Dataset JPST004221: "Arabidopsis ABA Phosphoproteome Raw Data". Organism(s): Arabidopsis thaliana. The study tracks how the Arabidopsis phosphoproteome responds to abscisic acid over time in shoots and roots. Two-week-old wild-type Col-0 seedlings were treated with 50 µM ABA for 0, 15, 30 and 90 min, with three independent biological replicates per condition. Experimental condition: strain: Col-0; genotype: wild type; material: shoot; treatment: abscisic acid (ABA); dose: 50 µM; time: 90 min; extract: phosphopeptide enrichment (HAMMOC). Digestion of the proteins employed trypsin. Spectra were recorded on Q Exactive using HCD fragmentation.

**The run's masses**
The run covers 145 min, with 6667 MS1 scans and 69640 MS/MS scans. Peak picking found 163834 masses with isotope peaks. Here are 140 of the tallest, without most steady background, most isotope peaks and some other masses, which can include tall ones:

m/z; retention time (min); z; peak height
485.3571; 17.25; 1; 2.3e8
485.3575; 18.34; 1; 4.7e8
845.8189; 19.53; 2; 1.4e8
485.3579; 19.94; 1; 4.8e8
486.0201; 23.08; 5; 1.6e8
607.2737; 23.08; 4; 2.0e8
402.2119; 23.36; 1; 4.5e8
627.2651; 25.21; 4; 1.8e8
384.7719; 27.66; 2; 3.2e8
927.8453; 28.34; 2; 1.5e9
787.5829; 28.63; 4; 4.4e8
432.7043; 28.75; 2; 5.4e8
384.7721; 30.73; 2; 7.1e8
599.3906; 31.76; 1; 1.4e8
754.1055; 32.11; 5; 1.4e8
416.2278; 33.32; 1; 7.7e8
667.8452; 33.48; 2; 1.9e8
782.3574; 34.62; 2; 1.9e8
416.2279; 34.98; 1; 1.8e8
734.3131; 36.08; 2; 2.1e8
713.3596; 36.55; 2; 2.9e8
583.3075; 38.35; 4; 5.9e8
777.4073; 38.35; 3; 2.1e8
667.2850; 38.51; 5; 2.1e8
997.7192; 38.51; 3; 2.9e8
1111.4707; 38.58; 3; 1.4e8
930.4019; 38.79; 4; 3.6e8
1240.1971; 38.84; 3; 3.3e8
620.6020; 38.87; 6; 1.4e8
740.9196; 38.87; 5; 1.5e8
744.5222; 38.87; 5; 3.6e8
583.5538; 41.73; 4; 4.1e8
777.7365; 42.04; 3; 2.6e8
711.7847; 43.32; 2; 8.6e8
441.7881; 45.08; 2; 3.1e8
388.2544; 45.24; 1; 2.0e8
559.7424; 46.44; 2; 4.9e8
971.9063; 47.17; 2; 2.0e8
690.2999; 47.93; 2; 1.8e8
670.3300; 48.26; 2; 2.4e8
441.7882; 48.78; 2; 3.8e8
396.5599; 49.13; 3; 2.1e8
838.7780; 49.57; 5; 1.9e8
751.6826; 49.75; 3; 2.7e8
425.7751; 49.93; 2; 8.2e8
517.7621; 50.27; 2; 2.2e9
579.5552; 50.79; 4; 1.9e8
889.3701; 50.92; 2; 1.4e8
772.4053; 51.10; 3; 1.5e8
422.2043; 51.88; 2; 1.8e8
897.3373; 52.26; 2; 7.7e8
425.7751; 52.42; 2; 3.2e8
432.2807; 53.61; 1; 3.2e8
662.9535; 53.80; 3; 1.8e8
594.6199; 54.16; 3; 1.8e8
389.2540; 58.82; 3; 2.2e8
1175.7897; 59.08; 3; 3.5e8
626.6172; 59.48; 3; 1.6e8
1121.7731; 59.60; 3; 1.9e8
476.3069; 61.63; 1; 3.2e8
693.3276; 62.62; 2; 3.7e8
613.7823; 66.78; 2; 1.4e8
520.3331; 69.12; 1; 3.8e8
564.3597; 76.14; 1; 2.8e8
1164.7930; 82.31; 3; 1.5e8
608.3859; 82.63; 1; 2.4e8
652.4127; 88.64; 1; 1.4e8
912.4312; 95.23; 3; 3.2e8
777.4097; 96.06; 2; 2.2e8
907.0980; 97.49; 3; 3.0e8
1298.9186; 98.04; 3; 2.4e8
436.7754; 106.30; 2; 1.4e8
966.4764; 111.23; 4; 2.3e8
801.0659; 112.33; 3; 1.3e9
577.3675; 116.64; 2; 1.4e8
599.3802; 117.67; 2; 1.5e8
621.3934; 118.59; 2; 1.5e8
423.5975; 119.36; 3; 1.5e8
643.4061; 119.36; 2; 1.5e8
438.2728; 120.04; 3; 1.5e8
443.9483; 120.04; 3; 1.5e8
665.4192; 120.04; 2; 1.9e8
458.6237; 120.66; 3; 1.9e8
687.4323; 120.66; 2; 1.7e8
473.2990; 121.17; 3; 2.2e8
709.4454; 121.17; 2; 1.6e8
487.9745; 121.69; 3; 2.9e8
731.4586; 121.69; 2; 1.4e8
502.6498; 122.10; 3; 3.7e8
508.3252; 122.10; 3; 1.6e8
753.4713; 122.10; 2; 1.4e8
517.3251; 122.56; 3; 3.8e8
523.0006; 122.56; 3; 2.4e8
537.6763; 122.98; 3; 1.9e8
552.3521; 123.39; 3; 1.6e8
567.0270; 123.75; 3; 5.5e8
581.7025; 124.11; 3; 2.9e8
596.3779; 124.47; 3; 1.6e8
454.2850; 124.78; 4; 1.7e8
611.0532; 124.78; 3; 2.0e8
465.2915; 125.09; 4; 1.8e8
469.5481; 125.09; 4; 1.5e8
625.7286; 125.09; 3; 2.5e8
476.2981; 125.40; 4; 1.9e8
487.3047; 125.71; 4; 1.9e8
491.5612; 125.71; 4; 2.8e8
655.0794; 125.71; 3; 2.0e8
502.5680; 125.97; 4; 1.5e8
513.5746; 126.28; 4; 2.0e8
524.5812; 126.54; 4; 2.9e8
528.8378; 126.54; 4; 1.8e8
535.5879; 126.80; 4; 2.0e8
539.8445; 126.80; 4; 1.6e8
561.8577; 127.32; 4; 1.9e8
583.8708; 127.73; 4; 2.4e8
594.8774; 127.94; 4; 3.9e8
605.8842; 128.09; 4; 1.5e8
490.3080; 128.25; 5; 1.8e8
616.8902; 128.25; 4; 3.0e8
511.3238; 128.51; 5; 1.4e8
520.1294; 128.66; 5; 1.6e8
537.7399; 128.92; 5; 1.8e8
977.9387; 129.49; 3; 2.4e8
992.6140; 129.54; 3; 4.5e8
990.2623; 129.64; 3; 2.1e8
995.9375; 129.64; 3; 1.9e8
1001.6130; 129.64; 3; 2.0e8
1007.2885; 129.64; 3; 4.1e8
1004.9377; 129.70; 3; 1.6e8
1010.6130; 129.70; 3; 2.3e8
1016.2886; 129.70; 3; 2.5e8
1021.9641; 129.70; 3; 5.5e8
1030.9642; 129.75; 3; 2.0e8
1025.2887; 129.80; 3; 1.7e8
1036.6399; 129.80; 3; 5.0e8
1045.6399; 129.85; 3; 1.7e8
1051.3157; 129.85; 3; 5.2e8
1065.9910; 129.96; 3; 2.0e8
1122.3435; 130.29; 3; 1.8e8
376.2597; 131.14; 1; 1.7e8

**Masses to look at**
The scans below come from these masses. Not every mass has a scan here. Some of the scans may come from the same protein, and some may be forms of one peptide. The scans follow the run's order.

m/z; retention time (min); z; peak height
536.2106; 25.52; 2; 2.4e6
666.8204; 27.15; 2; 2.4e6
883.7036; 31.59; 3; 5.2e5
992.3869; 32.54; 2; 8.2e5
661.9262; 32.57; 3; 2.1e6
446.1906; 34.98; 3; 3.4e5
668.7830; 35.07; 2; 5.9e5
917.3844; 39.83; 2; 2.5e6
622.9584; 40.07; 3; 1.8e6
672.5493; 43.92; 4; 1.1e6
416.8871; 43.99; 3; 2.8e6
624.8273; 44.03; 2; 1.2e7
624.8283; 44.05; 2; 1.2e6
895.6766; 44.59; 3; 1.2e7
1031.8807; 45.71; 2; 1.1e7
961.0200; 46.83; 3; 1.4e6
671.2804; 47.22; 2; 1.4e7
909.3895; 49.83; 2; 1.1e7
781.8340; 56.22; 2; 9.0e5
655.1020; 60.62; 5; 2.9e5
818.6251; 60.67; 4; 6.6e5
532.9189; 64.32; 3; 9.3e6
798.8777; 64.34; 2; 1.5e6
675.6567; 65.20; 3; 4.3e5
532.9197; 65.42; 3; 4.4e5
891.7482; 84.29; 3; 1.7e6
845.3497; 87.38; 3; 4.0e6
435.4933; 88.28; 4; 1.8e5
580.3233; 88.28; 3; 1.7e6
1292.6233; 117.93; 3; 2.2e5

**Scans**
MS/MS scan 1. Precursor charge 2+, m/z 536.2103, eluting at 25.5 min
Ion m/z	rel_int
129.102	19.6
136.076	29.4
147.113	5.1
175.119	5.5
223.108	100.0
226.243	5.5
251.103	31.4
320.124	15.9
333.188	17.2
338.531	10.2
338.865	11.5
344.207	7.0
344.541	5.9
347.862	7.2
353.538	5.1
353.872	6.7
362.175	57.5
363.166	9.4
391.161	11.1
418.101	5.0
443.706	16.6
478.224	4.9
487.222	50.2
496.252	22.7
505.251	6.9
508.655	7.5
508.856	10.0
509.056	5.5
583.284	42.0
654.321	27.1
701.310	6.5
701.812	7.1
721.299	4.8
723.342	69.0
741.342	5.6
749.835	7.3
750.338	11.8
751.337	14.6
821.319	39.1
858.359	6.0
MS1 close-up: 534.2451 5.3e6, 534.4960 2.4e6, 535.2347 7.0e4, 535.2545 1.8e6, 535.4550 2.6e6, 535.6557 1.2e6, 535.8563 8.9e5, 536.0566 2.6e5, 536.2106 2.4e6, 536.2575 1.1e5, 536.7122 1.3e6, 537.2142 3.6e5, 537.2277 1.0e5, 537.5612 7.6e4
Fragment ions: y1 +R 175.119, y3 +GT 333.188, y4 +Y 496.252, y5 +S 583.284, y6 +A 654.321, y7 +S[Phospho] 821.319, b2 +SY 251.103, b3 +S[Phospho] 418.101, y7-H3PO4 723.342, y7-H3PO4^2 362.175, y8-H3PO4^2 443.706, b3-H3PO4 320.124, b4-H3PO4 391.161, a2 223.108, p-H3PO4^2 487.222, Imm-Y 136.076
First choice: SYS[Phospho]ASYGTR
Certainty: 99%

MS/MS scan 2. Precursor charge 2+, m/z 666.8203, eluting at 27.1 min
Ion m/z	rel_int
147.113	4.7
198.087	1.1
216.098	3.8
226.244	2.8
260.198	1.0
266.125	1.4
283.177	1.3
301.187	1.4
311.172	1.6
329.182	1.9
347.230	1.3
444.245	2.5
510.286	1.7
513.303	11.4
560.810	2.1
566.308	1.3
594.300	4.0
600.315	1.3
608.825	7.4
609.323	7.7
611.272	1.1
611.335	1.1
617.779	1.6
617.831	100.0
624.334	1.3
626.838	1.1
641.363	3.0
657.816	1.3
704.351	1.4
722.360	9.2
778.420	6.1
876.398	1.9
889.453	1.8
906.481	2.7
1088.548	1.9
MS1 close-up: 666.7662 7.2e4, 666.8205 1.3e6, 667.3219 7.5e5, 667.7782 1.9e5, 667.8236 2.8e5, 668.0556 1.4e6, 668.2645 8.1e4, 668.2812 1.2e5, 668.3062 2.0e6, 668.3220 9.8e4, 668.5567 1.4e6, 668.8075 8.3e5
Fragment ions: y1 +K 147.113, y2 +L 260.198, y3 +S 347.230, y7 876.398, b3 +GGT 216.098, b4 +L 329.182, b6 +QH 594.300, b7 +Q 722.360, y5-H3PO4 513.303, y6-H3PO4 641.363, y7-H3PO4 778.420, y8-H3PO4 906.481, y9-H3PO4^2 510.286, y10-H3PO4^2 560.810, b3-H2O 198.087, b4-H2O 311.172, b7-H2O 704.351, b11-H3PO4 1088.548, a4 301.187, a6 566.308, p-H3PO4^2 617.831, p-H2O^2 657.816, internal QH 266.125
First choice: GGTLQHQPS[Phospho]SLK
Certainty: 90%
Runners-up: GGTLQHQPSS[Phospho]LK - 5%
Localization is not certain.

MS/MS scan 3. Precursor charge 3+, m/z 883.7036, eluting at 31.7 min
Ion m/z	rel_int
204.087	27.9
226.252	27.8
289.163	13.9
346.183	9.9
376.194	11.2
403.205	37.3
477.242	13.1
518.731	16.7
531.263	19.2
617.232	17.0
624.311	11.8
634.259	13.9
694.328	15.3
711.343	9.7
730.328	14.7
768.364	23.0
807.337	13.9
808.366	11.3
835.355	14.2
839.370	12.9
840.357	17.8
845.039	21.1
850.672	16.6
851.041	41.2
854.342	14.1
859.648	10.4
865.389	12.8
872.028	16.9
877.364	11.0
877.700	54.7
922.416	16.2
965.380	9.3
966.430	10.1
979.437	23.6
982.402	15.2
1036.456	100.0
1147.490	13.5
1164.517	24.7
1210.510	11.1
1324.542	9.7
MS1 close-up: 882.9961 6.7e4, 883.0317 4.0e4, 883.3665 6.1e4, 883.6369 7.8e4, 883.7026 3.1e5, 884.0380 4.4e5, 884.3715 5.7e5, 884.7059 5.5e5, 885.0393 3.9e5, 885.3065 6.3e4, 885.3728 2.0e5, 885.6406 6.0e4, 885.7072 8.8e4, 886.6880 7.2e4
Fragment ions: y2 +NR 289.163, y3 +S 376.194, y4 +T 477.242, y5 +F 624.311, y6 +S 711.343, y7 +G 768.364, b7 730.328, y9-H3PO4 966.430, p-H3PO4^3 851.041, p-H2O^3 877.700
First choice: ETPGHHAPVSNTDNQS[Phospho]EGSFTSNR
Certainty: 70%
Runners-up: ETPGHHAPVS[Phospho]NTDNQSEGSFTSNR - 10%; ETPGHHAPVSNT[Phospho]DNQSEGSFTSNR - 5%; other - 15%
Localization is not certain.

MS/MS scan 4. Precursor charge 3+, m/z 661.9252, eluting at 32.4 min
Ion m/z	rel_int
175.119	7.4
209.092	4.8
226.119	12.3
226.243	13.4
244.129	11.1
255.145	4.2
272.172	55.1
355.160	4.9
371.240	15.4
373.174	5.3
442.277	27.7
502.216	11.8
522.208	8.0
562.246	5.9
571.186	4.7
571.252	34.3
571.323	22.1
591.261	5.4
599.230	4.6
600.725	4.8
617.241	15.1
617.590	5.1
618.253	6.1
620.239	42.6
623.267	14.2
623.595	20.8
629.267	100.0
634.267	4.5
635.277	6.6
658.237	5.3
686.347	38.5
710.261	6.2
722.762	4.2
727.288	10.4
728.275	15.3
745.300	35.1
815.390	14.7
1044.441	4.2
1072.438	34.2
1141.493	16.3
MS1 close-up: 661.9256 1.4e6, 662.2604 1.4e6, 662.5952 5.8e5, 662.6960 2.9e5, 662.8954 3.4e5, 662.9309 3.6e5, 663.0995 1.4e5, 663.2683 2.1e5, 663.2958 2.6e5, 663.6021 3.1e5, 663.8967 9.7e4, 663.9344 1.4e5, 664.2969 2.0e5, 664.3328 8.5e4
Fragment ions: y1 +R 175.119, y2 +P 272.172, y3 +V 371.240, y4 +A 442.277, y5 +E 571.323, y6 +D 686.347, y7 +E 815.390, y10^2 +PS[Phospho]C[Carbamidomethyl] 620.239, b2 +DK 244.129, b3 +E 373.174, b4 +E 502.216, b5 +D 617.241, b6 +Q 745.300, y2-NH3 255.145, y9-H3PO4 1044.441, y10-H3PO4 1141.493, y10-H3PO4^2 571.252, y11-H3PO4^2 635.277, b2-H2O 226.119, b3-H2O 355.160, b5-H2O 599.230, b6-H2O 727.288, b6-NH3 728.275, b10-H3PO4^2 600.725, b11-H3PO4^2 658.237, b12-H3PO4^2 722.762, p-H3PO4^3 629.267
First choice: DKEEDQPS[Phospho]C[Carbamidomethyl]EDEAVPR
Certainty: 99%

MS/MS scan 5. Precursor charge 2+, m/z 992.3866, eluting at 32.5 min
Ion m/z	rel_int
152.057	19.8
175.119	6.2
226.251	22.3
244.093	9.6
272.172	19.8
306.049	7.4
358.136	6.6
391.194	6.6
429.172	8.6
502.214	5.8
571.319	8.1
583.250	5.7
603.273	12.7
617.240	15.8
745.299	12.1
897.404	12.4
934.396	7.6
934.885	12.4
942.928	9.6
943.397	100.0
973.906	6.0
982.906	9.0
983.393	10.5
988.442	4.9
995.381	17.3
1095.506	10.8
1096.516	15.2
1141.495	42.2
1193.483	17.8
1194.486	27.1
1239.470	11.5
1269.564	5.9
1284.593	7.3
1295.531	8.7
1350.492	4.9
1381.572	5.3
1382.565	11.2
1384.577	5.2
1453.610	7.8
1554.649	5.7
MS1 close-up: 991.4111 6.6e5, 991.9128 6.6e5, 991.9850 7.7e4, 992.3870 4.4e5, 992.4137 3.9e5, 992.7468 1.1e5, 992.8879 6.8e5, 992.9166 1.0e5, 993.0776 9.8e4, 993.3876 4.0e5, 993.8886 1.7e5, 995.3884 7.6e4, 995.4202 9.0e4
The same neutral mass as scan 4, in a different charge state and at about the same time. Shared peaks include scan 4's b4, b5, b6, y1, y2 and y5.
Fragment ions: y1 +R 175.119, y2 +P 272.172, y5 +EAV 571.319, y10 1239.470, b4 502.214, b5 +D 617.240, b6 +Q 745.299, y10-H3PO4 1141.495, y11-NH3 1350.492, y12-H3PO4 1384.577, p-H3PO4^2 943.397, internal DQ 244.093
First choice: DKEEDQPS[Phospho]C[Carbamidomethyl]EDEAVPR
Certainty: 90%

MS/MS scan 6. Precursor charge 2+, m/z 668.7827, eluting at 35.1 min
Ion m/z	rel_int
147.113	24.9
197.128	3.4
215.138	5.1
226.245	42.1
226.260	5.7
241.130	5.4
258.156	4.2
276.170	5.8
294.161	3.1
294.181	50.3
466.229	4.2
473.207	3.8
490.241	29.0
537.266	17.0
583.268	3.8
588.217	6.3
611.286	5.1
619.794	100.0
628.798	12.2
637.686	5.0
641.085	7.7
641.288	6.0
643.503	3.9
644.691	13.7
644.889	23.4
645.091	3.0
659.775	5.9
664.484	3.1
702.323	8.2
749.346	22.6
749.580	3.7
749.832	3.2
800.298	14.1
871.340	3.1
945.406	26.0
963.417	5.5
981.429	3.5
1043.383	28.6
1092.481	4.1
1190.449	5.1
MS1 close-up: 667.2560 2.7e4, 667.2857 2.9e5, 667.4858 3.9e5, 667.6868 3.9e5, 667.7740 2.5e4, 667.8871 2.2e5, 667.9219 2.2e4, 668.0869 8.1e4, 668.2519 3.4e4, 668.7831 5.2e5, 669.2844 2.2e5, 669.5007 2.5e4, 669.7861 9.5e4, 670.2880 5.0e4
Fragment ions: y1 +K 147.113, y2 +F 294.181, y4 +GD 466.229, y5 +A 537.266, y7 +PD 749.346, b2 +TR 258.156, b4 +YS[Phospho] 588.217, b6 +PD 800.298, b7 +A 871.340, b9 +GD 1043.383, b10 +F 1190.449, y2-H2O 276.170, y9-H3PO4 981.429, b2-NH3 241.130, b4-H3PO4 490.241, b6-H3PO4 702.323, b9-H3PO4 945.406, b9-H3PO4^2 473.207, b10-H3PO4 1092.481, p-H3PO4^2 619.794, p-H2O^2 659.775
First choice: TRYS[Phospho]PDAGDFK
Certainty: 99%

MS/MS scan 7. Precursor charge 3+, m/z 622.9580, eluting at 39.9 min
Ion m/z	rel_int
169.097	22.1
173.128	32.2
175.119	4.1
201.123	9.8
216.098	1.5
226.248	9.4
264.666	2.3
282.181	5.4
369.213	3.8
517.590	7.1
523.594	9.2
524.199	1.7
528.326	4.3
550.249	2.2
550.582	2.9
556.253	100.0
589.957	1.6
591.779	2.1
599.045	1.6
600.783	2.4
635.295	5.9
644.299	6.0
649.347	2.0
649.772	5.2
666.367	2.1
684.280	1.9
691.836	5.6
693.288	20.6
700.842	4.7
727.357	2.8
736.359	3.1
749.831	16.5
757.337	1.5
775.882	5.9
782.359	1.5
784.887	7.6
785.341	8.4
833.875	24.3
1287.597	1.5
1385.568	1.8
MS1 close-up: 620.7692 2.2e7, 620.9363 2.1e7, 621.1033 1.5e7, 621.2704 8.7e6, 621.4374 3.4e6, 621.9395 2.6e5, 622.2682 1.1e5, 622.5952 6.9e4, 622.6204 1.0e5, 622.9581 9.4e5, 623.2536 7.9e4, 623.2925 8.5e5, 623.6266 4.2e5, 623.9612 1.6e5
Fragment ions: y1 +R 175.119, y4 +PQK 528.326, y4^2 264.666, y6 +SS[Phospho] 782.359, y11^2 649.772, y12 +S 1385.568, y12^2 693.288, y13^2 +I 749.831, y15^2 +PA 833.875, y15^3 556.253, b2 +SL 201.123, b4 +PA 369.213, y11-H3PO4^2 600.783, y12-H3PO4 1287.597, y12-H3PO4^2 644.299, y12-H2O^2 684.280, y13-H3PO4^2 700.842, y14-H3PO4^2 736.359, y15-H3PO4^2 784.887, a2 173.128, internal PA 169.097, internal QS 216.098, internal LPA 282.181
First choice: SLPAISGSEDQSS[Phospho]PQKR
Certainty: 80%
Runners-up: SLPAISGSEDQS[Phospho]SPQKR - 15%
Localization is not certain.

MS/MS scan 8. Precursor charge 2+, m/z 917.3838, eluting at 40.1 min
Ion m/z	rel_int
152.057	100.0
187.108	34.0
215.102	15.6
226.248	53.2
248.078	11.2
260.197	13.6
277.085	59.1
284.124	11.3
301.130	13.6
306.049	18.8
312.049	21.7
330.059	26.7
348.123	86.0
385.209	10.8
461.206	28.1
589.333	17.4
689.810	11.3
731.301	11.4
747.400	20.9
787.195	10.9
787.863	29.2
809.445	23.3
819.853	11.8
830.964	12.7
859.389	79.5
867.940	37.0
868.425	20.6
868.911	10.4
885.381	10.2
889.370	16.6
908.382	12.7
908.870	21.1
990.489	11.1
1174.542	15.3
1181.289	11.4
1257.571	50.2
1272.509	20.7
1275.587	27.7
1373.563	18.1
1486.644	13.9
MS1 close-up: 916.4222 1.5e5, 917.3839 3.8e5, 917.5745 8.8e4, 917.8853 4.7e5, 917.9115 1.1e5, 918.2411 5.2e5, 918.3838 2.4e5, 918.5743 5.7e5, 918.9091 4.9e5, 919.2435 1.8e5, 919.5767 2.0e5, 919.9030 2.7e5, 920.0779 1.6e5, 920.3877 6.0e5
Fragment ions: y2 +IK 260.197, y5 +SNQ 589.333, y7 +SA 747.400, y9 +NE 990.489, y11 +S[Phospho]D 1272.509, y12 +T 1373.563, y13 +L 1486.644, b2 +M[Oxidation]E 277.085, b3 +A 348.123, b4 +L 461.206, y11-H3PO4 1174.542, y12-H3PO4 1275.587, b3-CH4SO 284.124, p-CH4SO^2 885.381, p-H2O^2 908.382, p-NH3^2 908.870
First choice: M[Oxidation]EALTS[Phospho]DNESASNQIK
Certainty: 98%

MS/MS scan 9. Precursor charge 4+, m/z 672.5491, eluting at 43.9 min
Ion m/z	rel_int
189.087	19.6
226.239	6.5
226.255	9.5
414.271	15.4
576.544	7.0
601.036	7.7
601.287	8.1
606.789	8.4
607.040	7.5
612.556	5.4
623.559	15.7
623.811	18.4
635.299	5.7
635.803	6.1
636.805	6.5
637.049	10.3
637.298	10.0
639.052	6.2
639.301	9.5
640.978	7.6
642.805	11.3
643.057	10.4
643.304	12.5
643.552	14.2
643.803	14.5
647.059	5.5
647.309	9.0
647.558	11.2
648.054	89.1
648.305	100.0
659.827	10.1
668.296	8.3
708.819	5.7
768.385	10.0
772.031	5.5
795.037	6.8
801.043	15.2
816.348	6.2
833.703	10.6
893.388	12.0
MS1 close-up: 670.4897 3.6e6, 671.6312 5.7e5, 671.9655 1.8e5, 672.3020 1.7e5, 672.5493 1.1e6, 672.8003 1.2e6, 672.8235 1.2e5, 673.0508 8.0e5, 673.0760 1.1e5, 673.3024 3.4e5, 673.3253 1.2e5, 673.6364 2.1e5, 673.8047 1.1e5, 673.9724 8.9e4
Fragment ions: y4 414.271, y12^2 708.819, y22^3 833.703, b2 +TS 189.087, y12-H3PO4^2 659.827, p-H3PO4^4 648.054, p-NH3^4 668.296, p-H3PO4^4 isotope 648.305
First choice: TSS[Phospho]SSATEKSPKPS[Phospho]TSRNS[Phospho]IPGLK
Certainty: 15%
Runners-up: TSSSSATEKS[Phospho]PKPS[Phospho]T[Phospho]SRNSIPGLK - 10%; TSS[Phospho]SSATEKSPKPS[Phospho]TS[Phospho]RNSIPGLK - 10%; TSS[Phospho]SSATEKSPKPST[Phospho]SRNS[Phospho]IPGLK - 5%; other - 60%
Localization is not certain.

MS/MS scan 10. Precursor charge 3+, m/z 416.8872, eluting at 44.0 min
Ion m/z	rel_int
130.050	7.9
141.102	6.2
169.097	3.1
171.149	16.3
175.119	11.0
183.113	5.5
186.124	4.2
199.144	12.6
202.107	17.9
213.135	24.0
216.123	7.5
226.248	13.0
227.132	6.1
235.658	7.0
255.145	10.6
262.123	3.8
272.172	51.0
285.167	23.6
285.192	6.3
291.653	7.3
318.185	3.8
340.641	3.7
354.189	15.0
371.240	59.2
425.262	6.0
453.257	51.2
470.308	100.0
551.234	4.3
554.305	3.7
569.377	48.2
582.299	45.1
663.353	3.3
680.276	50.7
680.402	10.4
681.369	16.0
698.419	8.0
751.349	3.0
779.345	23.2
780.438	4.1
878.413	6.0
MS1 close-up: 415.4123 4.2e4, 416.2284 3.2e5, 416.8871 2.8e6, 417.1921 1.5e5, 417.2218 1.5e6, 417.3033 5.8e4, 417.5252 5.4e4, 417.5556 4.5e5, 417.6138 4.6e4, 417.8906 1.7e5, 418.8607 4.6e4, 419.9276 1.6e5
Fragment ions: y1 +R 175.119, y2 +P 272.172, y3 +V 371.240, y3^2 186.124, y4 +V 470.308, y4^2 235.658, y5 +V 569.377, y5^2 285.192, y6 +E 698.419, b2 +RQ 285.167, b4 +S[Phospho]V 551.234, b5 +E 680.276, b5^2 340.641, b6 +V 779.345, b7 +V 878.413, y2-NH3 255.145, y6-H2O 680.402, b3-H3PO4 354.189, b4-H3PO4 453.257, b4-H3PO4^2 227.132, b5-H3PO4 582.299, b5-H3PO4^2 291.653, b6-H3PO4 681.369, b7-H3PO4 780.438, a6 751.349, internal VV-CO 171.149, internal VV 199.144
First choice: RQS[Phospho]VEVVVPR
Certainty: 99%

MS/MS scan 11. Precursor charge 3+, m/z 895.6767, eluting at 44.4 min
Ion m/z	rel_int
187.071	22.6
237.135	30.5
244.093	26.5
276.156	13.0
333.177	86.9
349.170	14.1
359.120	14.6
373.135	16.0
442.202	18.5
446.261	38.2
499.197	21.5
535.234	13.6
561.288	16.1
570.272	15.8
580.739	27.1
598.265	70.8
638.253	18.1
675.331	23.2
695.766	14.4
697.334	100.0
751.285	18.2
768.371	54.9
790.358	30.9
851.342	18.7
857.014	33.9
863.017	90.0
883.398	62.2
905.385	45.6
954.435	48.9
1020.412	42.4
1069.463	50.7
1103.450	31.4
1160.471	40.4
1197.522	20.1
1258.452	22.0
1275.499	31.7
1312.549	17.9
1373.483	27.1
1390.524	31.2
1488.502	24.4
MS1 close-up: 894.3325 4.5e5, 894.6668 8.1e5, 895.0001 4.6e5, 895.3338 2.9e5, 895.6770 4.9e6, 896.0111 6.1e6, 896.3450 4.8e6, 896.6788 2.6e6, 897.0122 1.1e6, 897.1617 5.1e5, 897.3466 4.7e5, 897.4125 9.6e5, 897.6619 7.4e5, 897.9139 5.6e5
Fragment ions: y2 +EK 276.156, y3 +G 333.177, y4 +L 446.261, y5 +D 561.288, y6 +N 675.331, y7 +D 790.358, y8 +D 905.385, y9 +D 1020.412, y11 +GT[Phospho] 1258.452, y12 +D 1373.483, y13 +D 1488.502, b2 +VH 237.135, b4 +DM[Oxidation] 499.197, b5 +V 598.265, b6 +V 697.334, b6^2 349.170, b7 +A 768.371, b8 +D 883.398, b8^2 442.202, b9 +A 954.435, b10 +D 1069.463, b10^2 535.234, b11 +Q 1197.522, b12 +D 1312.549, y10-H3PO4 1103.450, y11-H3PO4 1160.471, y11-H3PO4^2 580.739, y12-H3PO4 1275.499, y12-H3PO4^2 638.253, y13-H3PO4 1390.524, y13-H3PO4^2 695.766, a5 570.272, p-H3PO4^3 863.017, internal AD 187.071, internal DQ 244.093, internal DQD 359.120, internal ADAD 373.135
First choice: VHDM[Oxidation]VVADADQDDGT[Phospho]DDDNDLGEK
Certainty: 99%

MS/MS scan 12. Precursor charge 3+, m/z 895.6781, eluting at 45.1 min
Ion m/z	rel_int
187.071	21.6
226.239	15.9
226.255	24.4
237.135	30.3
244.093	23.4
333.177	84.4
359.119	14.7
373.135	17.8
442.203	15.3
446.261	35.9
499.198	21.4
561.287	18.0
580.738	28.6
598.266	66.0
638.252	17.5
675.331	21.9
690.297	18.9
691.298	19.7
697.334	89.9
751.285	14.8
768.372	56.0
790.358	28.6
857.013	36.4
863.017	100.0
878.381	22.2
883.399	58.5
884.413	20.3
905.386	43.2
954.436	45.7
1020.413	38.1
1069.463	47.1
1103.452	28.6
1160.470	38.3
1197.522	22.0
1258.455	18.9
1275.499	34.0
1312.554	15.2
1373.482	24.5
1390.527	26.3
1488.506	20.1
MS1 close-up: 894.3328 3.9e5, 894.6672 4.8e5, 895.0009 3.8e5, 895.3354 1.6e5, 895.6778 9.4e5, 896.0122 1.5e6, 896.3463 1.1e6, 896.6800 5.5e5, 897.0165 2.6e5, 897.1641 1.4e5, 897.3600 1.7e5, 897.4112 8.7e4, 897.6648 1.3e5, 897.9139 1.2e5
The same precursor as scan 11. Shared peaks include that scan's y5, y6, y7, y8, y9, y11, y12 and y13.
Fragment ions: y3 +GEK 333.177, y4 +L 446.261, y5 +D 561.287, y6 +N 675.331, y7 +D 790.358, y8 +D 905.386, y9 +D 1020.413, y11 +GT[Phospho] 1258.455, y12 +D 1373.482, y13 +D 1488.506, b2 +VH 237.135, b4 +DM[Oxidation] 499.198, b5 +V 598.266, b6 +V 697.334, b7 +A 768.372, b8 +D 883.399, b8^2 442.203, b9 +A 954.436, b10 +D 1069.463, b11 +Q 1197.522, b12 +D 1312.554, y10-H3PO4 1103.452, y11-H3PO4 1160.470, y11-H3PO4^2 580.738, y12-H3PO4 1275.499, y12-H3PO4^2 638.252, y13-H3PO4 1390.527, p-H3PO4^3 863.017, internal AD 187.071, internal DQ 244.093, internal DQD 359.119, internal ADAD 373.135
First choice: VHDM[Oxidation]VVADADQDDGT[Phospho]DDDNDLGEK
Certainty: 99%

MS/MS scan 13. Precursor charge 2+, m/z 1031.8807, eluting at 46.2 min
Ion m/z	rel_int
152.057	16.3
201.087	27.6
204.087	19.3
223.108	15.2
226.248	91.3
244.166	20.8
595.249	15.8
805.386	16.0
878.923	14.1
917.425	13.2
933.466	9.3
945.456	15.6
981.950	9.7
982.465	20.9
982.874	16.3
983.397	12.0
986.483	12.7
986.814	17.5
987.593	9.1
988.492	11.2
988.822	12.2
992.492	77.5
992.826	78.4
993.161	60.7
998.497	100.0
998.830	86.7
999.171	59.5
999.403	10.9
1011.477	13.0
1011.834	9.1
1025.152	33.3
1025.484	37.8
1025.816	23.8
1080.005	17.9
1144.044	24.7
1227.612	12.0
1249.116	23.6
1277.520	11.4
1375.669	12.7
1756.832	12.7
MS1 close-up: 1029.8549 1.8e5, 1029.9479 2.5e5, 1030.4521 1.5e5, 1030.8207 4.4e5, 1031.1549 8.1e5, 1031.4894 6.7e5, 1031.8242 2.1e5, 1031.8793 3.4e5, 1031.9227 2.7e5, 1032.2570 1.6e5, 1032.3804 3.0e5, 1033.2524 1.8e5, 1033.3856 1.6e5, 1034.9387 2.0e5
Fragment ions: b9 945.456, p-H3PO4^2 982.874
First choice: SKSEVDEAVS[Phospho]EEEAEDDD
Certainty: 60%
Runners-up: other - 40%

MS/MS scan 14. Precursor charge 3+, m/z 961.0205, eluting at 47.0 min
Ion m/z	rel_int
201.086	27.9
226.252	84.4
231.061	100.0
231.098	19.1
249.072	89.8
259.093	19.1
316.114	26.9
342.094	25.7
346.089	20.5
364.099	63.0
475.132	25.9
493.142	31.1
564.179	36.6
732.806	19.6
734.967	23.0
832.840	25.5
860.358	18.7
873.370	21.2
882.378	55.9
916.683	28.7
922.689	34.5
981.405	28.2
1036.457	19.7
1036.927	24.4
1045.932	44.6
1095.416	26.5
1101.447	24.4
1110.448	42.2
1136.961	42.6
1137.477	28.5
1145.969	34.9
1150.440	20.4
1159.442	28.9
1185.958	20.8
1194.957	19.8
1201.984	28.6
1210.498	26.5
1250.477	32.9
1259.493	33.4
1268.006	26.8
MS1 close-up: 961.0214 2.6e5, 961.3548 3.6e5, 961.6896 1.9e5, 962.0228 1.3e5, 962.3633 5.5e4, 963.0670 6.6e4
Fragment ions: y2 +DD 249.072, y3 +D 364.099, y4 +E 493.142, y5 +A 564.179, b2 +EE 259.093, b13^2 732.806, b15^2 +EA 832.840, b16^2 +V 882.378, b20^2 1159.442, b21^2 +A 1194.957, y2-H2O 231.061, y3-H2O 346.089, y4-H2O 475.132, b16-H2O^2 873.370, b18-H3PO4^2 981.405, b19-H3PO4^2 1045.932, b20-H3PO4^2 1110.448, b20-H2O^2 1150.440, b21-H3PO4^2 1145.969, b21-H2O^2 1185.958, b22-H3PO4^2 1210.498, b23-H3PO4^2 1268.006, a2 231.098, internal EA 201.086, internal DEA 316.114
First choice: EEDDSDKSKSEVDEAVS[Phospho]EEEAEDDD
Certainty: 90%

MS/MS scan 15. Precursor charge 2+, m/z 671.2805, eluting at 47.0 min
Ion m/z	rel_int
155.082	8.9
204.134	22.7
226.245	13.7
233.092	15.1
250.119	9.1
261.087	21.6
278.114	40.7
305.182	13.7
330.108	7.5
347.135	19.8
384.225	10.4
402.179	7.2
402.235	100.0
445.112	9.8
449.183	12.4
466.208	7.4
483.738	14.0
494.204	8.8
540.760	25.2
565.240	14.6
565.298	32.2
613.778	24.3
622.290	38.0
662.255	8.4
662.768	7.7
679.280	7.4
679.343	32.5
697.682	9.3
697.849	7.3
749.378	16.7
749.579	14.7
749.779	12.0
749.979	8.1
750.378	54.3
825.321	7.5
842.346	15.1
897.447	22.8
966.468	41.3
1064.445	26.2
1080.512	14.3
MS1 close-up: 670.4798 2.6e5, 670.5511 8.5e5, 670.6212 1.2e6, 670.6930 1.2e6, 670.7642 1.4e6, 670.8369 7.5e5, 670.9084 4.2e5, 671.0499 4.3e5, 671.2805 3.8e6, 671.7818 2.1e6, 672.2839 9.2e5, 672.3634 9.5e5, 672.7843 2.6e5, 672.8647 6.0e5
Fragment ions: y2 +GK 204.134, y3 +T 305.182, y4 +P 402.235, y5 +Y 565.298, y6 +N 679.343, y7 +A 750.378, y8 +F 897.447, y9 +S[Phospho] 1064.445, b2 +YN 278.114, b3 +S[Phospho] 445.112, y4-H2O 384.225, y9-H3PO4 966.468, y9-H3PO4^2 483.738, y10-H3PO4 1080.512, y10-H3PO4^2 540.760, b2-NH3 261.087, b3-H3PO4 347.135, b4-H3PO4 494.204, b5-H3PO4 565.240, b6-H3PO4 679.280, b7-H3PO4 842.346, a2 250.119, p-H3PO4^2 622.290, p-NH3^2 662.768
First choice: YNS[Phospho]FANYPTGK
Certainty: 99%

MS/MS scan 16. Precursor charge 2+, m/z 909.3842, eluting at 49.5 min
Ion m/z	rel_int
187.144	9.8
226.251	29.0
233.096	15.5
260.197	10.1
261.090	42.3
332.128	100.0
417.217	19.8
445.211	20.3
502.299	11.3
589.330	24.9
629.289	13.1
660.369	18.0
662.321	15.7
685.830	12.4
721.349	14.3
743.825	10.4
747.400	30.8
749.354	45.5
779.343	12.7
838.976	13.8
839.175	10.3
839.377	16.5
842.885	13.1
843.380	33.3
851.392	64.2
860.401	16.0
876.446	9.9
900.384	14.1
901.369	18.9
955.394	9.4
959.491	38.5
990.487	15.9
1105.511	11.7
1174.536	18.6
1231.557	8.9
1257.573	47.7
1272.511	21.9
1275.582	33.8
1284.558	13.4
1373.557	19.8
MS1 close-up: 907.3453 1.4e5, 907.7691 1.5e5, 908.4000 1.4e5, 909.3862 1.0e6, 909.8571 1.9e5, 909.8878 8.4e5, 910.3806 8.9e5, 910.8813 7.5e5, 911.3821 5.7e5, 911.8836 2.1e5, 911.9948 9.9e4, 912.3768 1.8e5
Relative to scan 8, the neutral mass is about 16.00 Da lighter. Shared peaks include that scan's y2, y5, y7, y9, y11 and y12. Shifted by that mass: scan 8's b2 to 261.090, b3 to 332.128, b4 to 445.211.
Fragment ions: y2 +IK 260.197, y4 +NQ 502.299, y5 +S 589.330, y6 +A 660.369, y7 +S 747.400, y8 +E 876.446, y9 +N 990.487, y10 +D 1105.511, y11 +S[Phospho] 1272.511, y12 +T 1373.557, y13^2 +L 743.825, y14^2 +A 779.343, b2 +ME 261.090, b3 +A 332.128, b4 +L 445.211, y11-H3PO4 1174.536, y12-H3PO4 1275.582, a2 233.096, a4 417.217, p-H3PO4^2 860.401, p-H2O^2 900.384
First choice: MEALTS[Phospho]DNESASNQIK
Certainty: 98%

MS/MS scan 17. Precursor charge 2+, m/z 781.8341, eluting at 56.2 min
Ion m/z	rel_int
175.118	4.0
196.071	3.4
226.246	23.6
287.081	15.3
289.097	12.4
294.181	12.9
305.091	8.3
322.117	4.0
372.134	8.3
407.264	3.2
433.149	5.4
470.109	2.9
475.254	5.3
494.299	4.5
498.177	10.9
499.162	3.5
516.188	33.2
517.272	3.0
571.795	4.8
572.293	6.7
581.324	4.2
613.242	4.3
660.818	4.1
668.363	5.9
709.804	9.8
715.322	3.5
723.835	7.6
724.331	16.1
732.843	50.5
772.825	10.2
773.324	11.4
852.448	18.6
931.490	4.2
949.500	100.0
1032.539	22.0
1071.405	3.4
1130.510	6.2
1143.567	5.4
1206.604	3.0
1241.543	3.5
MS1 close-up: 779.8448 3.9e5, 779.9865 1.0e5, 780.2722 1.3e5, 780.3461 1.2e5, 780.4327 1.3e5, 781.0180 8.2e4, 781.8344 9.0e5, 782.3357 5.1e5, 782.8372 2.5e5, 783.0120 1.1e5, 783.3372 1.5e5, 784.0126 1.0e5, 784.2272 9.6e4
Fragment ions: y2 +FK 294.181, y3 +L 407.264, y4 +S 494.299, y5 +S 581.324, y6 +S 668.363, y8 +PS 852.448, y9 +P 949.500, y9^2 475.254, y10 +T[Phospho] 1130.510, y12^2 +C[Carbamidomethyl]Q 709.804, b3 +GSC[Carbamidomethyl] 305.091, b4 +Q 433.149, y9-H2O 931.490, y10-H3PO4 1032.539, y11-NH3 1241.543, y12-H3PO4^2 660.818, b3-H2O 287.081, b5-H3PO4 516.188, b6-H3PO4 613.242, p-H3PO4^2 732.843, p-H2O^2 772.825, p-NH3^2 773.324, internal C[Carbamidomethyl]Q 289.097, internal C[Carbamidomethyl]QT[Phospho] 470.109
First choice: GSC[Carbamidomethyl]QT[Phospho]PPSSSSLFK
Certainty: 99%

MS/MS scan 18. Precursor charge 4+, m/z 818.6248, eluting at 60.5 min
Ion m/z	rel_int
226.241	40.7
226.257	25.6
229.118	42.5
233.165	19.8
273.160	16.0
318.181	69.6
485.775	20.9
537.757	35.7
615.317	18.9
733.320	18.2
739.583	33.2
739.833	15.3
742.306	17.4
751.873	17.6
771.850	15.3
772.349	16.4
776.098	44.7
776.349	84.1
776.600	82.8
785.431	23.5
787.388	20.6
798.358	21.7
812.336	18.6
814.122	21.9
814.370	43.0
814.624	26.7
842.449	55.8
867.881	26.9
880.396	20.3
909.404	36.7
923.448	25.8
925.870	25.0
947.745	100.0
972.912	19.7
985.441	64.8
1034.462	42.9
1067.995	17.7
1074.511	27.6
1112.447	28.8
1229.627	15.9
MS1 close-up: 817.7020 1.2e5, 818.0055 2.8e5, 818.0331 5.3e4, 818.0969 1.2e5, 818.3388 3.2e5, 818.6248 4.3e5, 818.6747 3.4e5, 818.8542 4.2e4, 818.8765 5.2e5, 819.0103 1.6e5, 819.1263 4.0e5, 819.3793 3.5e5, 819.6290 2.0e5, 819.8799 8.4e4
Fragment ions: y7 785.431, y8 +G 842.449, y9^2 +K 485.775, y12 +SGD 1229.627, y12^2 615.317, y14^2 +SW 751.873, y15^2 +A 787.388, y19^2 923.448, y25^3 880.396, y26^3 +S 909.404, y27^3 +D 947.745, y28^3 +L 985.441, y29^3 +F 1034.462, y29^4 776.098, b3 +GLF 318.181, p-H2O^4 814.122, p-NH3^4 814.370, internal LD 229.118, y29^4 isotope 776.349, y29^4 2nd isotope 776.600, p-NH3^4 isotope 814.624
First choice: GLFLDSC[Carbamidomethyl]HAHC[Carbamidomethyl]QGGSAASWSGDKGPQVANTR
Certainty: 90%

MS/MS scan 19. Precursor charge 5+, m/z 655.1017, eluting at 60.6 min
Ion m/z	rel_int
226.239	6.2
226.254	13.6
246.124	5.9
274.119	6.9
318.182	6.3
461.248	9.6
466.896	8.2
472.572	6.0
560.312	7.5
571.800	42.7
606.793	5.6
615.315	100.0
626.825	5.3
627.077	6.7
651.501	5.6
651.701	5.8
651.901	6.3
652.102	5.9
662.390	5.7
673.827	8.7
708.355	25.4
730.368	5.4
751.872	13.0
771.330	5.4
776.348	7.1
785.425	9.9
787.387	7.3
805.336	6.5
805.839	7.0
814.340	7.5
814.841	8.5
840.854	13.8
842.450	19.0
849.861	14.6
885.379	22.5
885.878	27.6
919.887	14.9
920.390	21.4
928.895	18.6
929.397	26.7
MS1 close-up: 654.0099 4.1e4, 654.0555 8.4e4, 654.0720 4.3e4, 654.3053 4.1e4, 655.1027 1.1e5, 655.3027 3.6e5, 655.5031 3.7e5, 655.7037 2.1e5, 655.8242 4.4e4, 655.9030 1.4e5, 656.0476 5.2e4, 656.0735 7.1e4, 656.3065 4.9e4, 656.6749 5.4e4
The same neutral mass as scan 18, in a different charge state and at about the same time. Shared peaks include scan 18's b3, y7, y8, y12^2, y14^2 and y15^2.
Fragment ions: y4 461.248, y5 +V 560.312, y7 +PQ 785.425, y8 +G 842.450, y11^2 +GDK 571.800, y12^2 +S 615.315, y13^2 +W 708.355, y13^3 472.572, y14^2 +S 751.872, y15^2 +A 787.387, b3 +GLF 318.182, b15^2 814.340, b16^2 +A 849.861, b17^2 +A 885.379, b18^2 +S 928.895, b15-H2O^2 805.336, b16-H2O^2 840.854, b18-H2O^2 919.887, b18-NH3^2 920.390, p-H2O^5 651.501, p-NH3^5 651.701, internal SW-CO 246.124, internal SW 274.119, p-NH3^5 isotope 651.901, p-NH3^5 2nd isotope 652.102, b15-H2O^2 isotope 805.839, b15^2 isotope 814.841, b17^2 isotope 885.878, b18^2 isotope 929.397
First choice: GLFLDSC[Carbamidomethyl]HAHC[Carbamidomethyl]QGGSAASWSGDKGPQVANTR
Certainty: 90%

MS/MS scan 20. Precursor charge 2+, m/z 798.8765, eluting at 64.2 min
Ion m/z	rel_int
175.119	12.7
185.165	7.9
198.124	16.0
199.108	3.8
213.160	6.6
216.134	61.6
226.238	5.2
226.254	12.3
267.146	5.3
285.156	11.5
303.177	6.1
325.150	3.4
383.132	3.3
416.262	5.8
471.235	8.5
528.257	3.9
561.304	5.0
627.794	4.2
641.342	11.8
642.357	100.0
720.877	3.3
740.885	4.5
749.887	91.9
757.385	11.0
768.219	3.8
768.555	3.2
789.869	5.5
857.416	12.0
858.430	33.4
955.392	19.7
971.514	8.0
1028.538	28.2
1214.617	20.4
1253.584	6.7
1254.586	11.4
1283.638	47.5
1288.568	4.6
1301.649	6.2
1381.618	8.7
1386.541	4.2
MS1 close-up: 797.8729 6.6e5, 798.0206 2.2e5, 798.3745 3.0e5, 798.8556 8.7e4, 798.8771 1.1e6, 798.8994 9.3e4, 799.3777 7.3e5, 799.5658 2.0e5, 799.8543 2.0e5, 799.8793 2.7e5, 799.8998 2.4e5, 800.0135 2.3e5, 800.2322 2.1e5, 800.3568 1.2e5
Fragment ions: y1 +R 175.119, y2 +Q 303.177, y3 +L 416.262, y5 +PE 642.357, y6 +D 757.385, y7 +T 858.430, y8 +I 971.514, y9 +G 1028.538, y10 +W 1214.617, y11 +S[Phospho] 1381.618, b2 +SK 216.134, b3 +S[Phospho] 383.132, b8 955.392, y11-H3PO4 1283.638, b2-H2O 198.124, b2-NH3 199.108, b3-H3PO4 285.156, b4-H3PO4 471.235, b5-H3PO4 528.257, b6-H3PO4 641.342, b8-H3PO4 857.416, p-H3PO4^2 749.887, p-H2O^2 789.869
First choice: SKS[Phospho]WGITDPELQR
Certainty: 98%

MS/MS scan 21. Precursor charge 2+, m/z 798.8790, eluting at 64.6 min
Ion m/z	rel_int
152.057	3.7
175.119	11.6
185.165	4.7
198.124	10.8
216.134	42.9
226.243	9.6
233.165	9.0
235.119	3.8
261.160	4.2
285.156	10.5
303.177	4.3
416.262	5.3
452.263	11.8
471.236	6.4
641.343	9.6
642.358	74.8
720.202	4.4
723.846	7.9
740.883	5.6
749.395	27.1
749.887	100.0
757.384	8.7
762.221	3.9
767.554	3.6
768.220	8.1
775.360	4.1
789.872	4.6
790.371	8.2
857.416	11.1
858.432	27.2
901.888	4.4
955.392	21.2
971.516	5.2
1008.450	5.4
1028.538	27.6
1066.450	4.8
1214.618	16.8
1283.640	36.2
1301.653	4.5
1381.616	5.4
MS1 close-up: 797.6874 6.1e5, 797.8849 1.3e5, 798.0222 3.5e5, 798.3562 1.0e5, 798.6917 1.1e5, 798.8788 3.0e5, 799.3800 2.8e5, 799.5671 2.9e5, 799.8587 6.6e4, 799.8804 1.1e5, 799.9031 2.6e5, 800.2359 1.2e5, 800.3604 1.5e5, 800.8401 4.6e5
The same precursor as scan 20 and at about the same time. Shared peaks include scan 20's y3, y5, y6, y7, y8, y9, y10 and y11.
Fragment ions: y1 +R 175.119, y2 +Q 303.177, y3 +L 416.262, y5 +PE 642.358, y6 +D 757.384, y7 +T 858.432, y8 +I 971.516, y9 +G 1028.538, y10 +W 1214.618, y11 +S[Phospho] 1381.616, b2 +SK 216.134, b8 955.392, y11-H3PO4 1283.640, b2-H2O 198.124, b3-H3PO4 285.156, b4-H3PO4 471.236, b6-H3PO4 641.343, b8-H3PO4 857.416, p-H3PO4^2 749.887, p-H2O^2 789.872, p-H2O^2 isotope 790.371
First choice: SKS[Phospho]WGITDPELQR
Certainty: 98%

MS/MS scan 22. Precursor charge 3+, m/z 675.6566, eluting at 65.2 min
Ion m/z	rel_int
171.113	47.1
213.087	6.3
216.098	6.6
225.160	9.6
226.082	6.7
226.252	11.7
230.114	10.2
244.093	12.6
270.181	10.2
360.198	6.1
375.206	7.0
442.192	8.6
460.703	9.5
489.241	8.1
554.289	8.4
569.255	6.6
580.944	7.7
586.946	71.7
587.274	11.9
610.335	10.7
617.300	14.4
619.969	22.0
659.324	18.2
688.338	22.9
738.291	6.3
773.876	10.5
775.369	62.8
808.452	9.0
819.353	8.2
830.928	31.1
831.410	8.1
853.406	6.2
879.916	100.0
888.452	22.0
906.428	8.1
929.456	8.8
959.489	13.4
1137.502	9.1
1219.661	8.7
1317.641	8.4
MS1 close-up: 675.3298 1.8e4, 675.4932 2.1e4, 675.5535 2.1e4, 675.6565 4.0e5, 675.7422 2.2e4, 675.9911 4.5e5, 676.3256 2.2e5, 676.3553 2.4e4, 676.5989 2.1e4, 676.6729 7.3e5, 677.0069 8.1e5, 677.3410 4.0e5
Fragment ions: y3 +ANR 360.198, y4 +E 489.241, y5 +Q 617.300, y6 +A 688.338, y7 +S 775.369, y8 +I 888.452, y9 +A 959.489, b2 +NE 244.093, b6 738.291, b10 1137.502, b2-H2O 226.082, b7-H2O 819.353, a2 216.098
First choice: NETEYTVTQAISAQEANR
Certainty: 99%

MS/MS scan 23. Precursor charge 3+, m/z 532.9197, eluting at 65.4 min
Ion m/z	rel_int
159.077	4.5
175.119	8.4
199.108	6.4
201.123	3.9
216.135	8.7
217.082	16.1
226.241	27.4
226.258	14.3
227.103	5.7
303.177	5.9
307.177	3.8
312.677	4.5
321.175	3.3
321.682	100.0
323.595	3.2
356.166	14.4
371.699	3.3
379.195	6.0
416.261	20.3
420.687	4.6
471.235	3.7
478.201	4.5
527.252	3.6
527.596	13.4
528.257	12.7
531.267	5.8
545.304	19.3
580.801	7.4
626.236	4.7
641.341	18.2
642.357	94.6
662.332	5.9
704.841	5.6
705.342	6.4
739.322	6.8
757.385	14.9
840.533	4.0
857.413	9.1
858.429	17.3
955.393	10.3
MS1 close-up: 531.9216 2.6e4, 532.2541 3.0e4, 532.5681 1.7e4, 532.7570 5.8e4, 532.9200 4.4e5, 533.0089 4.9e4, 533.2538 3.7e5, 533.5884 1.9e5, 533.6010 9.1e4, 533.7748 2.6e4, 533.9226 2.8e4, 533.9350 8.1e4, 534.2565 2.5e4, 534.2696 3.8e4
Same neutral mass as scan 20, at another charge. The peaks in common include that scan's b2, b8, y1, y2, y3, y5, y6 and y7.
Fragment ions: y1 +R 175.119, y2 +Q 303.177, y3 +L 416.261, y4 +E 545.304, y5 +P 642.357, y5^2 321.682, y6 +D 757.385, y6^2 379.195, y7 +T 858.429, b2 +SK 216.135, b5 +S[Phospho]WG 626.236, b6 +I 739.322, b7^2 +T 420.687, b8 +D 955.393, b8^2 478.201, y5-H2O^2 312.677, b2-NH3 199.108, b4-H3PO4 471.235, b5-H3PO4 528.257, b6-H3PO4 641.341, b6-H3PO4^2 321.175, b7-H3PO4^2 371.699, b8-H3PO4 857.413, internal TD 217.082, internal PE 227.103
First choice: SKS[Phospho]WGITDPELQR
Certainty: 95%
Runners-up: S[Phospho]KSWGITDPELQR - 5%
Localization is not certain.

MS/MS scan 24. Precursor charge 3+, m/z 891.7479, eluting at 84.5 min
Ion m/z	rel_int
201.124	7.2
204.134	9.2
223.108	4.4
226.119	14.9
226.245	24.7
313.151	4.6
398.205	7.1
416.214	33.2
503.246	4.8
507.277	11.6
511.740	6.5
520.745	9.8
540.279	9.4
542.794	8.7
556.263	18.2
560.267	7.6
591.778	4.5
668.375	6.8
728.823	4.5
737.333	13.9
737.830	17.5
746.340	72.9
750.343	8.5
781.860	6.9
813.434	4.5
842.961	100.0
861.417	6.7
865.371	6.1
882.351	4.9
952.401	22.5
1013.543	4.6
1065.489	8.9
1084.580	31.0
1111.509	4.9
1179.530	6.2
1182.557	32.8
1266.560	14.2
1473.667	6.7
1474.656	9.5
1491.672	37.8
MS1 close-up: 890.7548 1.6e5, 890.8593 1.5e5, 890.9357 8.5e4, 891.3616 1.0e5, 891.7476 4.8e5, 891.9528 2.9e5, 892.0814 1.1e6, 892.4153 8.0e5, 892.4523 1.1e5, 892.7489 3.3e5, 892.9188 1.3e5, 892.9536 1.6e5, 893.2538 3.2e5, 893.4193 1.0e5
Fragment ions: none
First choice: no confident match

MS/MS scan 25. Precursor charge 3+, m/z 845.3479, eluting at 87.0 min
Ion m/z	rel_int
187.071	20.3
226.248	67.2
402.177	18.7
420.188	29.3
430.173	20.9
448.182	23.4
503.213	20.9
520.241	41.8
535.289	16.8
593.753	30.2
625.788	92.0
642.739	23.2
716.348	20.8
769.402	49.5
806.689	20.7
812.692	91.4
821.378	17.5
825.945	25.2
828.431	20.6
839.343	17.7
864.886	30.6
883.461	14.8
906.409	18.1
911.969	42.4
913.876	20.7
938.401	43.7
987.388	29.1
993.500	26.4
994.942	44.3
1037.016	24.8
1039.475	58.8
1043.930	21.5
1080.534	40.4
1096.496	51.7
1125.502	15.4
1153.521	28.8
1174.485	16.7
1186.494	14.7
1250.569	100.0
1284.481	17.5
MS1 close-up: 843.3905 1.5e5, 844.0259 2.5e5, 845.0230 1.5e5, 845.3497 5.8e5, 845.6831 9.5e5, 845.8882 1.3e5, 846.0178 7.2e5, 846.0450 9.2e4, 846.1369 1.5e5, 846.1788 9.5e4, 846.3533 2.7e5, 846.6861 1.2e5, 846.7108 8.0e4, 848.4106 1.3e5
Fragment ions: none
First choice: not identified

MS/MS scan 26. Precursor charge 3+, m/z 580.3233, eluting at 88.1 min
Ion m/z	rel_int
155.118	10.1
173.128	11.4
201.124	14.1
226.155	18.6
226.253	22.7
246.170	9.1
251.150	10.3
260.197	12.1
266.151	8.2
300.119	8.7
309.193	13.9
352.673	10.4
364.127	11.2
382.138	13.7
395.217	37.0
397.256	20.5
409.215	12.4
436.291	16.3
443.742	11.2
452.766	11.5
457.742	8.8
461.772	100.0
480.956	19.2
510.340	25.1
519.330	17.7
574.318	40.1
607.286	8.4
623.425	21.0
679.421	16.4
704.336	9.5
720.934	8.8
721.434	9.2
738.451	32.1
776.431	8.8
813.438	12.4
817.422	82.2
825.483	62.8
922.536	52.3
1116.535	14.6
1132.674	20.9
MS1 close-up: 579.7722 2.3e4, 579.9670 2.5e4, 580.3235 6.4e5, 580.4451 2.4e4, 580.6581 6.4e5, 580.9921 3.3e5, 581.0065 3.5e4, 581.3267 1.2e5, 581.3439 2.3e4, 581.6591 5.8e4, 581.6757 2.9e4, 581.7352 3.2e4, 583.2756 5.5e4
Fragment ions: y2 +LK 260.197, y3 +H 397.256, y4 +L 510.340, y5 +L 623.425, y6 +D 738.451, y7 +S 825.483, y8 +P 922.536, y8^2 461.772, y10 +PL 1132.674, y12^2 +PK 679.421, y14^2 +ST[Phospho] 813.438, b2 +LS 201.124, b3 +T[Phospho] 382.138, b5 +PK 607.286, b6 +P 704.336, b6^2 352.673, b7 +L 817.422, b7^2 409.215, b8^2 +P 457.742, b10 +SD 1116.535, y8-H2O^2 452.766, y13-H3PO4^2 720.934, b3-H2O 364.127, a2 173.128, p-H2O^3 574.318, internal PK 226.155, internal LH 251.150, internal PSD 300.119, internal PKPL 436.291, y13-H3PO4^2 isotope 721.434
First choice: LST[Phospho]PKPLPSDLLHLK
Certainty: 99%

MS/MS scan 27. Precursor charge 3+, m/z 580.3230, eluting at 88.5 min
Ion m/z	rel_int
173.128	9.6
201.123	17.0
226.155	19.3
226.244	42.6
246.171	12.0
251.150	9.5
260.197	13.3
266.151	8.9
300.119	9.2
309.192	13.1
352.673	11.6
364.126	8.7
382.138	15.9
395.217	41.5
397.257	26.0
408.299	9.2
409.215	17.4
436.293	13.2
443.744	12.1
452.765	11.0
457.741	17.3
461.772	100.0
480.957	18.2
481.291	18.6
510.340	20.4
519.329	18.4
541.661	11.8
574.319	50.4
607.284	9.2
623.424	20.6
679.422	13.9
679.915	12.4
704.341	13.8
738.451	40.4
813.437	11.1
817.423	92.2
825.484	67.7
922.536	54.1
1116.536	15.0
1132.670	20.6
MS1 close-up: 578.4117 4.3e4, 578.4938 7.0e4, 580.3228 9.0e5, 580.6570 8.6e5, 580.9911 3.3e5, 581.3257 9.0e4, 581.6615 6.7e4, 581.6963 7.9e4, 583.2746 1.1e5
Same precursor as scan 26 and at about the same time. The peaks in common include scan 26's y4, y5, y6, y7, y8, y8^2, y10 and y14^2.
Fragment ions: y2 +LK 260.197, y3 +H 397.257, y4 +L 510.340, y5 +L 623.424, y6 +D 738.451, y7 +S 825.484, y8 +P 922.536, y8^2 461.772, y10 +PL 1132.670, y14^2 813.437, b2 +LS 201.123, b3 +T[Phospho] 382.138, b5 +PK 607.284, b6 +P 704.341, b6^2 352.673, b7 +L 817.423, b7^2 409.215, b8^2 +P 457.741, b10 +SD 1116.536, y8-H2O^2 452.765, b3-H2O 364.126, a2 173.128, p-H2O^3 574.319, internal PK 226.155, internal LH 251.150, internal PSD 300.119, internal PKPL 436.293
First choice: LST[Phospho]PKPLPSDLLHLK
Certainty: 85%
Runners-up: LS[Phospho]TPKPLPSDLLHLK - 10%
Localization is not certain.

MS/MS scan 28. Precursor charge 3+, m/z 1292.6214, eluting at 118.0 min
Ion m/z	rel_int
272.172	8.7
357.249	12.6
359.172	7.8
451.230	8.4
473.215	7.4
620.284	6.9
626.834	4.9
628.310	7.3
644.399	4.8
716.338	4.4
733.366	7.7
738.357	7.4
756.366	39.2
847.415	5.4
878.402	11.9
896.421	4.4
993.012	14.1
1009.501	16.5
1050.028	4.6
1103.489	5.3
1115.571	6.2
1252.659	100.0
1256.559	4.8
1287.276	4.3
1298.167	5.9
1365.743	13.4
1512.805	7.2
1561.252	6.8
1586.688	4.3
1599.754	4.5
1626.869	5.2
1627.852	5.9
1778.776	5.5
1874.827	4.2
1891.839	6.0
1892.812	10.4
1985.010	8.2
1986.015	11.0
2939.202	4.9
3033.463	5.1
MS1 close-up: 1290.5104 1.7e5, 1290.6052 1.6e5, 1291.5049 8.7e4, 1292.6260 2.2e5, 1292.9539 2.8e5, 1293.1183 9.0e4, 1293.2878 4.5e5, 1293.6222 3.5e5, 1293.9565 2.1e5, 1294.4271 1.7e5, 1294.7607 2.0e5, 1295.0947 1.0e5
Fragment ions: y3 +IPK 357.249, y6 +SSI 644.399, y11 1252.659, y11^2 626.834, y12 +I 1365.743, y13 +F 1512.805, y14 +N 1626.869, y17 +PNF 1985.010, y17^2 993.012, y18^2 +N 1050.028, y23^2 1298.167, b6 628.310, b7 +Q 756.366, b18 1891.839, b7-H2O 738.357, internal PNF 359.172, internal PPQQ 451.230, internal NPNF 473.215, internal PNFNF 620.284, internal PNFNFI 733.366, y17 isotope 1986.015
First choice: FASPPQQPSSSS[Phospho]PGTIQNPNFNFIPFNSYSSIIPK
Certainty: 50%
Runners-up: FASPPQQPSS[Phospho]SSPGTIQNPNFNFIPFNSYSSIIPK - 15%; FASPPQQPSSS[Phospho]SPGTIQNPNFNFIPFNSYSSIIPK - 10%; FASPPQQPS[Phospho]SSSPGTIQNPNFNFIPFNSYSSIIPK - 10%
Localization is not certain.

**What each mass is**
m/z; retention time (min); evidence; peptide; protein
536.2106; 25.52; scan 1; SYS[Phospho]ASYGTR; ABC family ABC transporter, putative (DUF3511) (Q9LYH6)
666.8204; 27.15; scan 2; GGTLQHQPS[Phospho]SLK (site uncertain); F27K7.14
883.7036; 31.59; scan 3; ETPGHHAPVSNTDNQS[Phospho]EGSFTSNR (site uncertain); TOR1
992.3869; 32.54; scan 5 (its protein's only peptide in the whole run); DKEEDQPS[Phospho]C[Carbamidomethyl]EDEAVPR; PWO1 (rests on one peptide)
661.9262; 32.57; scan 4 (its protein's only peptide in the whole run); DKEEDQPS[Phospho]C[Carbamidomethyl]EDEAVPR; PWO1 (rests on one peptide)
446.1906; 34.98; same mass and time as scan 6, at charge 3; TRYS[Phospho]PDAGDFK; POLL
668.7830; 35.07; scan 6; TRYS[Phospho]PDAGDFK; POLL
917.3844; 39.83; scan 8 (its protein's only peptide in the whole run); M[Oxidation]EALTS[Phospho]DNESASNQIK; At1g11330 (rests on one peptide)
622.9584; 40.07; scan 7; SLPAISGSEDQSS[Phospho]PQKR (site uncertain); POLL
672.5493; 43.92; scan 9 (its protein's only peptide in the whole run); TSS[Phospho]SSATEKSPKPS[Phospho]TSRNS[Phospho]IPGLK (only a guess); Zinc finger PHD-type domain-containing protein (A0A5S9WID8), if the peptide is right (rests on one peptide)
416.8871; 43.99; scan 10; RQS[Phospho]VEVVVPR; TOR1
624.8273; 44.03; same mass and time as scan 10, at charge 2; RQS[Phospho]VEVVVPR; TOR1
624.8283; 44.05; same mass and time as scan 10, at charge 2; RQS[Phospho]VEVVVPR; TOR1
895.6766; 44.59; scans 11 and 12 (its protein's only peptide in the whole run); VHDM[Oxidation]VVADADQDDGT[Phospho]DDDNDLGEK; K Homology domain-containing protein (A0A178W8B4) (rests on one peptide)
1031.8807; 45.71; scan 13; SKSEVDEAVS[Phospho]EEEAEDDD (uncertain); HMGB4, if the peptide is right
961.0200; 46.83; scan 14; EEDDSDKSKSEVDEAVS[Phospho]EEEAEDDD; HMGB4
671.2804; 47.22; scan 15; YNS[Phospho]FANYPTGK; TOR1
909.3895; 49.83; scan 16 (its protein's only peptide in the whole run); MEALTS[Phospho]DNESASNQIK; At1g11330 (rests on one peptide)
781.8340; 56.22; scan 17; GSC[Carbamidomethyl]QT[Phospho]PPSSSSLFK; F27K7.14
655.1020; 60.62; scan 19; GLFLDSC[Carbamidomethyl]HAHC[Carbamidomethyl]QGGSAASWSGDKGPQVANTR; PAE7
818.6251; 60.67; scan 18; GLFLDSC[Carbamidomethyl]HAHC[Carbamidomethyl]QGGSAASWSGDKGPQVANTR; PAE7
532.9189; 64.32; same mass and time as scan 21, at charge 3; SKS[Phospho]WGITDPELQR; ABC family ABC transporter, putative (DUF3511) (Q9LYH6)
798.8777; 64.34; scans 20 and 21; SKS[Phospho]WGITDPELQR; ABC family ABC transporter, putative (DUF3511) (Q9LYH6)
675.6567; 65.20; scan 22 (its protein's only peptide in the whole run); NETEYTVTQAISAQEANR; RHD3 (rests on one peptide)
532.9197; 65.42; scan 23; SKS[Phospho]WGITDPELQR (site uncertain); ABC family ABC transporter, putative (DUF3511) (Q9LYH6)
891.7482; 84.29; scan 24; unknown; -
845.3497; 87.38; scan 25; unknown; -
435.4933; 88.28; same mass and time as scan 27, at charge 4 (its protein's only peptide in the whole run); LST[Phospho]PKPLPSDLLHLK (site uncertain); At1g06650 (rests on one peptide)
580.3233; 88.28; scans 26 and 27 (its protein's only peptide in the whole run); LST[Phospho]PKPLPSDLLHLK; At1g06650 (rests on one peptide)
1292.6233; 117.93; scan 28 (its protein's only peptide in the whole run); FASPPQQPSSSS[Phospho]PGTIQNPNFNFIPFNSYSSIIPK (site uncertain); HDG5 (rests on one peptide)

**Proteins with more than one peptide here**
- Scans 1, 20, 21 and 23: 2 peptides of ABC family ABC transporter, putative (DUF3511) (At5g11970, Q9LYH6). These scans cover residues 30-38 and 54-66 of its 105 residues.
- Scans 2 and 17: 2 peptides of F27J15.26 (F27K7.14, Q9M997). These scans cover residues 394-405 and 567-580 of its 608 residues.
- Scans 3, 10 and 15: 3 peptides of Microtubule-associated protein TORTIFOLIA1 (TOR1, Q9T041). These scans cover residues 412-421, 481-504 and 577-587 of its 864 residues.
- Scans 6 and 7: 2 peptides of DNA polymerase lambda (POLL, Q9FNY4). These scans cover residues 122-149 of its 529 residues.